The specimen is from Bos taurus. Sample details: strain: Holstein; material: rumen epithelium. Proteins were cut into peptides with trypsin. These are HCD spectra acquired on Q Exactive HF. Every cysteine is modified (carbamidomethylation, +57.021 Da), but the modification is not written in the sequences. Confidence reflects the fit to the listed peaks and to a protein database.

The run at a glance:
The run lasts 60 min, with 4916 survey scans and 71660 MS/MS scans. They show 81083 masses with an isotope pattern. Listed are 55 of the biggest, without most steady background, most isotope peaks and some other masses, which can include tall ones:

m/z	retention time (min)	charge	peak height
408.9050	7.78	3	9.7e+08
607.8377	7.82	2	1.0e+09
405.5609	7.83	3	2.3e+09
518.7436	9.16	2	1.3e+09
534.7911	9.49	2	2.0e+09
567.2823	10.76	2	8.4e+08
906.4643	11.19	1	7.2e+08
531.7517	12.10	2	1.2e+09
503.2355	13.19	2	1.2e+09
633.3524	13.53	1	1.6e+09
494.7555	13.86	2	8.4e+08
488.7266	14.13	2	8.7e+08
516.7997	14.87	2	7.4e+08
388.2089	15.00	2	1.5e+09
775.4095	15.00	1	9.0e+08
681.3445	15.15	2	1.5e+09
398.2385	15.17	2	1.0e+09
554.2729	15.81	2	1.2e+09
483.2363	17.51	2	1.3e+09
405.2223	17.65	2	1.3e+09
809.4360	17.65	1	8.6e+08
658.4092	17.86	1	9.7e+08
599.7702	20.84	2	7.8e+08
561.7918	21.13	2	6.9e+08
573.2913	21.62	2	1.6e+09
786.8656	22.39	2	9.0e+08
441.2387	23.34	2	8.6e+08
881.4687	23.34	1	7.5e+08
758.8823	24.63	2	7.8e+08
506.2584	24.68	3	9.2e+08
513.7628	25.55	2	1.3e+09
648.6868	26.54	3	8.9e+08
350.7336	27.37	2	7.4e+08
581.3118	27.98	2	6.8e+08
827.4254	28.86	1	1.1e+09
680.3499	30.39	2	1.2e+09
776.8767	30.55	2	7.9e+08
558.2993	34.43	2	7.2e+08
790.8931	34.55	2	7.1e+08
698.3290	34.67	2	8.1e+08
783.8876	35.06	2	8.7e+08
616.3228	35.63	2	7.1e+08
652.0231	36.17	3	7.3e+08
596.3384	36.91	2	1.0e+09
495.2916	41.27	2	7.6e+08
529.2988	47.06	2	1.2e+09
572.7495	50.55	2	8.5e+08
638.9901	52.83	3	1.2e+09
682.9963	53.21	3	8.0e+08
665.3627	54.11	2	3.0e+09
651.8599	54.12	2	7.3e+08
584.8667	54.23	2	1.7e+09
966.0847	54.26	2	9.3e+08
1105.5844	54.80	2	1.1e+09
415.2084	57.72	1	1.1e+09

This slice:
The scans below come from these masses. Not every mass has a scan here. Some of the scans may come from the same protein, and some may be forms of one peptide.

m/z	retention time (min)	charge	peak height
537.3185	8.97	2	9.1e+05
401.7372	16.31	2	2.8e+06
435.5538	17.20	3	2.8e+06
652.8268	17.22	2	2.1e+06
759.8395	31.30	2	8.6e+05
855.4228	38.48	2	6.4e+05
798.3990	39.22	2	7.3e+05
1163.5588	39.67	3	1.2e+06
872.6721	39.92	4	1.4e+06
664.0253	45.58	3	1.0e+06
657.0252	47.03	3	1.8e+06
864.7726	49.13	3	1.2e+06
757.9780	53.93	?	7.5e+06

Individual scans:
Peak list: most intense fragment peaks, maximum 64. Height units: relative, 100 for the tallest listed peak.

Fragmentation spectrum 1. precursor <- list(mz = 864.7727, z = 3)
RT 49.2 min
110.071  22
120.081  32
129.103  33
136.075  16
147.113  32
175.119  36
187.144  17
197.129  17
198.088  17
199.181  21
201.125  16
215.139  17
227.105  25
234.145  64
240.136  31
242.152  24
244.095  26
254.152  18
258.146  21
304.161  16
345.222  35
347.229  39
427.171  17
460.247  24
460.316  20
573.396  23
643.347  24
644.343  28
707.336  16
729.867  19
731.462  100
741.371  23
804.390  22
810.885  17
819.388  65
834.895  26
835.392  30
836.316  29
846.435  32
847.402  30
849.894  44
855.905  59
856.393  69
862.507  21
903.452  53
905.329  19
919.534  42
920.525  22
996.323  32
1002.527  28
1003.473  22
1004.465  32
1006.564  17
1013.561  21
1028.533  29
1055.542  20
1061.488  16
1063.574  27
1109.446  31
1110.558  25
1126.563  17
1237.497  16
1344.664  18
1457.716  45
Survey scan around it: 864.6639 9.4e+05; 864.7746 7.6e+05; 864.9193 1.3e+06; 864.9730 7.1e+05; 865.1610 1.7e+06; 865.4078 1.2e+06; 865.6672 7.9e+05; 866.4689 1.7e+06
Assignment: unidentified

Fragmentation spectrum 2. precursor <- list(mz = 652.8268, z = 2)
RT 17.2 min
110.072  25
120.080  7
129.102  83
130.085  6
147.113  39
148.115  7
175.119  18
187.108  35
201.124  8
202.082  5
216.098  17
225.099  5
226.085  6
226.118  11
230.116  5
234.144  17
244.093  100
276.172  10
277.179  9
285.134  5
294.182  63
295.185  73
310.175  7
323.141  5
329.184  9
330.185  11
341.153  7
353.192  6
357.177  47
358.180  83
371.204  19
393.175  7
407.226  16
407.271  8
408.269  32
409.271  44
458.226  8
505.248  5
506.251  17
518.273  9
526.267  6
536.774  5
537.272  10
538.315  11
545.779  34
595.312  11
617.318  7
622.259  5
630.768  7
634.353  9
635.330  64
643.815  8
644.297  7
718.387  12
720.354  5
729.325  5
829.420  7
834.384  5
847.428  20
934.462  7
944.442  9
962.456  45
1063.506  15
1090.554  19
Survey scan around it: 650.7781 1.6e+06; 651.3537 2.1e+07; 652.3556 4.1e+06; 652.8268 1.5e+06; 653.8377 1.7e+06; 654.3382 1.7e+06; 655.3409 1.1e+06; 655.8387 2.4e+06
Assignment: DVKDESLFHSK (confident, 99%)
What each peak is: 110.072 immonium H | 120.080 immonium F | 129.102 y1-18 | 130.085 y1-17 | 147.113 y1 | 148.115 y1 isotope | 187.108 a2 | 234.144 y2 | 285.134 b5-18^2+ | 353.192 y3-18 | 371.204 y3 | 458.226 b4 | 518.273 y4 | 536.774 y9-18^2+ | 537.272 y9-17^2+ | 545.779 y9^2+ | 595.312 y10^2+ | 643.815 precursor-18^2+ | 718.387 y6 | 829.420 y7-18 | 847.428 y7 | 934.462 b8 | 944.442 y8-18 | 962.456 y8 | 1090.554 y9

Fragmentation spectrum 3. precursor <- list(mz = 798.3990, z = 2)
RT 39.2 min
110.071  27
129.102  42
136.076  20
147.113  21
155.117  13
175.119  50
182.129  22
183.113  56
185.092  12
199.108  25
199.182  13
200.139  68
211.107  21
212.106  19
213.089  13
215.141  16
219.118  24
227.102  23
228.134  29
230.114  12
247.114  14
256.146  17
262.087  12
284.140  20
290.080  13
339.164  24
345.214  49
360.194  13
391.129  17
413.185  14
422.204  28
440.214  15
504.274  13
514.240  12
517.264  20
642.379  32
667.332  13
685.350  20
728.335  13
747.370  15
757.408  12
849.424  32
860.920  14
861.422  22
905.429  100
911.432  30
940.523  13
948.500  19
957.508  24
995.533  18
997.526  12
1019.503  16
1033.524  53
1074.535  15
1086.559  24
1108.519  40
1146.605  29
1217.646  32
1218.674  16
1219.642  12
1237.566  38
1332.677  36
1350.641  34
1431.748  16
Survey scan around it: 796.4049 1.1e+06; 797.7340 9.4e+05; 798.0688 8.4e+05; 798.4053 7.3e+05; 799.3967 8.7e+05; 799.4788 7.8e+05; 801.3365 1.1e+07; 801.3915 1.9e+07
Assignment: PEPWETVDPTVPTK (probable, 85%)
What each peak is: 129.102 y1-18 | 147.113 y1 | 199.108 a2 | 227.102 b2 | 345.214 y3 | 642.379 y6 | 685.350 y12^2+ | 757.408 y7 | 957.508 y9 | 1086.559 y10

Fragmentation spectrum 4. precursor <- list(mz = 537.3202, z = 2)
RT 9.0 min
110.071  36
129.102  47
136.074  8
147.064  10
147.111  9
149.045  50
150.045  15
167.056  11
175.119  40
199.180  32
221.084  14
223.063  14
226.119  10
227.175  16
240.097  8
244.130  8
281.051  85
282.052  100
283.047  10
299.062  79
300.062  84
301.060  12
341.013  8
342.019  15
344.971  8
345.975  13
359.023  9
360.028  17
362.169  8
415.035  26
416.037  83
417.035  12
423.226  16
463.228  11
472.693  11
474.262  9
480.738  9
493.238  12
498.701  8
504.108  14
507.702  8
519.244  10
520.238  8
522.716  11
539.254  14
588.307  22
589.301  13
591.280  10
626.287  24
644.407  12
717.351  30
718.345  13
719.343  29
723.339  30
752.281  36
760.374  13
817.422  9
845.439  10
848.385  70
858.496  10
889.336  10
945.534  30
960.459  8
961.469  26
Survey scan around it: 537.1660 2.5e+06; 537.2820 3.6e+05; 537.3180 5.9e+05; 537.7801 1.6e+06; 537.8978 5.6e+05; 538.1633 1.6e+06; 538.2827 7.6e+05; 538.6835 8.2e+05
Assignment: KSDVILDRK (likely, 75%)
What each peak is: 129.102 y1-18 | 147.111 y1 | 644.407 y5 | 858.496 y7 | 945.534 y8
Probable second peptide in the scan: DRDYSDHPSGGSYR, 3+, precursor 537.90. Ions: 175.119 y1 | 539.254 y5 | 626.287 y6 | 723.339 y7 | 752.281 b6

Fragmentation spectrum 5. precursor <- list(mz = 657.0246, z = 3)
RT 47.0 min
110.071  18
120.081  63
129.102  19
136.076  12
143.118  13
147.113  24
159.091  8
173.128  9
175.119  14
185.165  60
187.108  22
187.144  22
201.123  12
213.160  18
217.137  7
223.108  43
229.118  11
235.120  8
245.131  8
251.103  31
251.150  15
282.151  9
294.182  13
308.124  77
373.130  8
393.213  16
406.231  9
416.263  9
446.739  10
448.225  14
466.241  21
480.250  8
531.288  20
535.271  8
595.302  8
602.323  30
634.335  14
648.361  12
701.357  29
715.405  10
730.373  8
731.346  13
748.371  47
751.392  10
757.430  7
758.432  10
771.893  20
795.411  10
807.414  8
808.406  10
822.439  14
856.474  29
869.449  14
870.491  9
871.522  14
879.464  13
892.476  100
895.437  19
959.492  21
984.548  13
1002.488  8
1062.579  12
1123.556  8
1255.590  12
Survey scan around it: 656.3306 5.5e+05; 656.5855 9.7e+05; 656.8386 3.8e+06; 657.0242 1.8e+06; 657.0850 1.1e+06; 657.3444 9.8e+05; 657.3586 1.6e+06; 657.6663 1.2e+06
Assignment: LVTIN(+0.98)QEWKPIEELQK (unlikely, 35%); alternatively LVTINQ(+0.98)EWKPIEELQK (unlikely, 10%)
The site of the modification is ambiguous.
What each peak is, taking the likeliest candidate: 129.102 y1-18 | 147.113 y1 | 159.091 immonium W | 185.165 a2 | 213.160 b2 | 771.893 y12^2+ | 856.474 y7

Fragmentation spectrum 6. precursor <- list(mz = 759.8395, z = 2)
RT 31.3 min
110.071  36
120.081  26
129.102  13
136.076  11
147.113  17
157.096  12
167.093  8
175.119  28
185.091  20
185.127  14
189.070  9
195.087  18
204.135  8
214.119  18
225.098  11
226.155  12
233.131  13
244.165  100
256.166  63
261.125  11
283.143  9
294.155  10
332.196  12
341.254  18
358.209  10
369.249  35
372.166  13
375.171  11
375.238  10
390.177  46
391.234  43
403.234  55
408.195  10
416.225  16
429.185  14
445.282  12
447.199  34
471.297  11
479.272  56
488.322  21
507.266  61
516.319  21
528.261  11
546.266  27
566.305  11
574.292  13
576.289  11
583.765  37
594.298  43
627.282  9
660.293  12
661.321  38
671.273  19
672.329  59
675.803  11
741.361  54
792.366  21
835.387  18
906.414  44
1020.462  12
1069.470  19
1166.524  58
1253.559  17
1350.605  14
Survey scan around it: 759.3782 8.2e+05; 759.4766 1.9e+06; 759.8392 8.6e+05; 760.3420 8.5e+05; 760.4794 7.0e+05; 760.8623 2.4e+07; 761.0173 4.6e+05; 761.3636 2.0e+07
Assignment: GMFYNAYPQQDGK (confident, 99%)
What each peak is: 120.081 immonium F | 129.102 y1-18 | 136.076 immonium Y | 147.113 y1 | 189.070 b2 | 204.135 y2 | 583.765 y10-17^2+ | 672.329 y6 | 835.387 y7 | 906.414 y8 | 1020.462 y9 | 1166.524 y10-17

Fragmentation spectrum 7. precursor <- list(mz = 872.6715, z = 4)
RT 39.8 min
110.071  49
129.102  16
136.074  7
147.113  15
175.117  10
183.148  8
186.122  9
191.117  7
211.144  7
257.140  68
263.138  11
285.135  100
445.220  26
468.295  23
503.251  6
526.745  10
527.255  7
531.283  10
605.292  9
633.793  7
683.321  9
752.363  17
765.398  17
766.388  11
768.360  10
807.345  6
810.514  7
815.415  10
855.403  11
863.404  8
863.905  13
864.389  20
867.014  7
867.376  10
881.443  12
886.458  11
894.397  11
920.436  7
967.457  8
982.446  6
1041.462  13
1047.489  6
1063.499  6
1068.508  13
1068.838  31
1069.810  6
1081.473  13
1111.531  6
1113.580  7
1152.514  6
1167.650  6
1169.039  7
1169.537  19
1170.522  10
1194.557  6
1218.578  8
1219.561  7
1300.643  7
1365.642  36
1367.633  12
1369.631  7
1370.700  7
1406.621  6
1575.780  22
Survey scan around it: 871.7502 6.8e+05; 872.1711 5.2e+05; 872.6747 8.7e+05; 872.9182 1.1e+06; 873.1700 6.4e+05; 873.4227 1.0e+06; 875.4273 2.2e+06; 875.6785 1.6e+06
Assignment: HFPEAGIHYVDSTTGDGKPLPVQFSGNCSLEK (probable, 90%)
What each peak is: 110.071 immonium H | 129.102 y1-18 | 136.074 immonium Y | 147.113 y1 | 183.148 PL-28 internal | 186.122 GK internal | 211.144 PL internal | 257.140 a2 | 263.138 YV internal | 285.135 b2 | 445.220 b8^2+ | 526.745 b9^2+ | 633.793 b11^2+ | 683.321 y12^2+ | 752.363 b7 | 864.389 b16^2+ | 894.397 y8 | 1041.462 y9 | 1068.508 y30^3+ | 1068.838 y30^3+ isotope | 1111.531 y21^2+ | 1152.514 y10-17 | 1169.039 y22^2+ | 1169.537 y10 | 1218.578 y23^2+ | 1365.642 y12 | 1575.780 y14

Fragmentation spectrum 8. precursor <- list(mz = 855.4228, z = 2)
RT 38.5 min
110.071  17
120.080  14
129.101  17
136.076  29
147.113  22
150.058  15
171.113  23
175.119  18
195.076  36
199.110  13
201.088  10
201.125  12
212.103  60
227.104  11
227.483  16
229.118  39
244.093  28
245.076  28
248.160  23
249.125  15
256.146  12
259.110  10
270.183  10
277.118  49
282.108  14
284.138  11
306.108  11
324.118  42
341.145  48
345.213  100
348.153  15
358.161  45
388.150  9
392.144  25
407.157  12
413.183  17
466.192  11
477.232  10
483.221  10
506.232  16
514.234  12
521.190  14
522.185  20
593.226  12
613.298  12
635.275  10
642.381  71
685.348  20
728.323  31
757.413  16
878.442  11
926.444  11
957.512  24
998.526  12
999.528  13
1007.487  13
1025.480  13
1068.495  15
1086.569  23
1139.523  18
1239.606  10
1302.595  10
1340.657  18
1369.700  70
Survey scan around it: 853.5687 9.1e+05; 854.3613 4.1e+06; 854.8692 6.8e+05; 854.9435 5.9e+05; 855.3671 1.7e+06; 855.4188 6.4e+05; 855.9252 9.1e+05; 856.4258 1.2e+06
Relative to scan 3, this peptide measures about 114.05 Da heavier. Shared peaks include scan 3's y1, y3, y6, y7, y10 and y12^2+. Moved by the same mass: that scan's b2 to 341.145 (b3 here).
Assignment: NPEPWETVDPTVPTK (confident, 99%)
What each peak is: 129.101 y1-18 | 147.113 y1 | 195.076 b2-17 | 212.103 b2 | 248.160 y2 | 324.118 b3-17 | 341.145 b3 | 345.213 y3 | 413.183 EPW internal | 613.298 PWETV internal | 642.381 y6 | 685.348 y12^2+ | 728.323 PWETVD internal | 757.413 y7 | 1086.569 y10 | 1369.700 y12

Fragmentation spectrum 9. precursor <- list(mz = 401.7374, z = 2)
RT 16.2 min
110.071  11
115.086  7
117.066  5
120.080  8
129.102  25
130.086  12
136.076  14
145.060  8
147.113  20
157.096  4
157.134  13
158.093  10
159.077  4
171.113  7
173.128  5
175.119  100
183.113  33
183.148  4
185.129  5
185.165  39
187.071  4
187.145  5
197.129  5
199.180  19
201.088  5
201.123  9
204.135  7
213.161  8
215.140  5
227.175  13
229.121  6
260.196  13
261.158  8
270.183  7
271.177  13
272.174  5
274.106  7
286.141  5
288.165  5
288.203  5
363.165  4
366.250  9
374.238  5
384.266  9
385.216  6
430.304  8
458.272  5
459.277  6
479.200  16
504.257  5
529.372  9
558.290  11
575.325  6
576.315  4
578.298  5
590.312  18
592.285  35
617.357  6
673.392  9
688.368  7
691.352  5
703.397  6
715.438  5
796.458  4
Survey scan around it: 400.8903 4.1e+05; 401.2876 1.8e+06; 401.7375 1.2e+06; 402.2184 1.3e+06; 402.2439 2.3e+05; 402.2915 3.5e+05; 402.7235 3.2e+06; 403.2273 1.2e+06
Assignment: SGEVAVLK (possible, 55%); alternatively SADVILGK (unlikely, 30%)
Different peptides fit this precursor.
What each peak is, taking the likeliest candidate: 117.066 a2 | 129.102 y1-18 | 130.086 y1-17 | 145.060 b2 | 147.113 y1 | 260.196 y2 | 274.106 b3 | 430.304 y4 | 529.372 y5 | 715.438 y7

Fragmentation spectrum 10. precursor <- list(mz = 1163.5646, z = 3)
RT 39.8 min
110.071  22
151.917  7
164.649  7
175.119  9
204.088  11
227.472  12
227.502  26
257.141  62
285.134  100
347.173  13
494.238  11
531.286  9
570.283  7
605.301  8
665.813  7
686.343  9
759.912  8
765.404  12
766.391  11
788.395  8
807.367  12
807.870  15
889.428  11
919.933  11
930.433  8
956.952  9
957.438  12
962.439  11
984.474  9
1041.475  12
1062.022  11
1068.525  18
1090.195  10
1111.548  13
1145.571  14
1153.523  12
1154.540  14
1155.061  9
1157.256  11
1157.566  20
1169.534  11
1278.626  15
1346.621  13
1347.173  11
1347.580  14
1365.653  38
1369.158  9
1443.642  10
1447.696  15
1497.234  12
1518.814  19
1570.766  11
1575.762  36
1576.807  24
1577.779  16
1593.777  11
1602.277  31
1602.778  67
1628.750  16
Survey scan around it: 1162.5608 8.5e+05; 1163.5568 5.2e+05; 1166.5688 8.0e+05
Assignment: HFPEAGIHYVDSTTGDGKPLPVQFSGNCSLEK via the M+1 peak (probable, 90%)
What each peak is: 110.071 immonium H | 257.141 a2 | 285.134 b2 | 788.395 y14^2+ | 807.367 y7 | 889.428 b8 | 956.952 b18^2+ | 1041.475 y9 | 1062.022 b20^2+ | 1068.525 y30^3+ | 1111.548 y21^2+ | 1157.566 precursor-17^3+ | 1169.534 y10 | 1365.653 y12 | 1575.762 y14 | 1593.777 y30-17^2+ | 1602.277 y30^2+ | 1602.778 y30^2+ isotope

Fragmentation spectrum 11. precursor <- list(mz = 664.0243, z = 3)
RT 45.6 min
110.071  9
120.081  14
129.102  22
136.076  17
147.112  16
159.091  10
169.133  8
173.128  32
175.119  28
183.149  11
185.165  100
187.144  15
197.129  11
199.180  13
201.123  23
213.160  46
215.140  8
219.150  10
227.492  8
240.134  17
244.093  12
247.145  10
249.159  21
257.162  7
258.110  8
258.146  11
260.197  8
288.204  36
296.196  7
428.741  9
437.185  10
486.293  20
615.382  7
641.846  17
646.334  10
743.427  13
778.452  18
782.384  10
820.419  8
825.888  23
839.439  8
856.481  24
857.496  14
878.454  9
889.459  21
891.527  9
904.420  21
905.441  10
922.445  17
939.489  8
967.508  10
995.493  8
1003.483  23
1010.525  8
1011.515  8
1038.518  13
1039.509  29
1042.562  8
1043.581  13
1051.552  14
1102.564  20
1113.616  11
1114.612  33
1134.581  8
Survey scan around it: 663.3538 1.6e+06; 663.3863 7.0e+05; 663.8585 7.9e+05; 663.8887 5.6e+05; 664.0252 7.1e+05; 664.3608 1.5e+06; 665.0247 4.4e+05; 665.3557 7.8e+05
Assignment: LVTINQEWKPIEELQK with a sodium ion in place of a proton (+21.982 Da); the site is not settled (possible, 40%)
What each peak is: 129.102 y1-18 | 147.112 y1 | 159.091 immonium W | 185.165 a2 | 213.160 b2 | 257.162 y2-18 | 258.146 y2-17 | 296.196 b3-18 | 428.741 y7^2+ | 646.334 y5 | 782.384 y12^2+ | 820.419 b7 | 839.439 y7-17 | 856.481 y7 | 889.459 y14^2+ | 1134.581 b9

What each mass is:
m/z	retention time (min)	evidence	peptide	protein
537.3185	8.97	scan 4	KSDVILDRK (uncertain)	C10H15orf48, if the peptide is right
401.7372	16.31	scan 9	SGEVAVLK (uncertain)	OARD1, if the peptide is right
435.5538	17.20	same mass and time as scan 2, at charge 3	DVKDESLFHSK	EPCAM
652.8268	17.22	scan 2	DVKDESLFHSK	EPCAM
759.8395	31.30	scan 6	GMFYNAYPQQDGK	PREP
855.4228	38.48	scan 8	NPEPWETVDPTVPTK	C10H15orf48
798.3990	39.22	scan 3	PEPWETVDPTVPTK	C10H15orf48
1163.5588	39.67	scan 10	HFPEAGIHYVDSTTGDGKPLPVQFSGNCSLEK via the M+1 peak	NDUFA10
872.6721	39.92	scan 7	HFPEAGIHYVDSTTGDGKPLPVQFSGNCSLEK	NDUFA10
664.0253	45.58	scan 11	LVTINQEWKPIEELQK + a sodium ion in place of a proton (+21.982 Da) (site open) (only a guess)	C10H15orf48, if the peptide is right
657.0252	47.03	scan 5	LVTIN(+0.98)QEWKPIEELQK (only a guess)	C10H15orf48, if the peptide is right
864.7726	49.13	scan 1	unassigned	-
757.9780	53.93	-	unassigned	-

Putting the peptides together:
- Scans 3 and 8: 2 peptides of Chromosome 10 C15orf48 homolog (C10H15orf48, A5PK67). These scans cover residues 47-61 of its 83 residues. Scans 4, 5 and 11 may belong here too.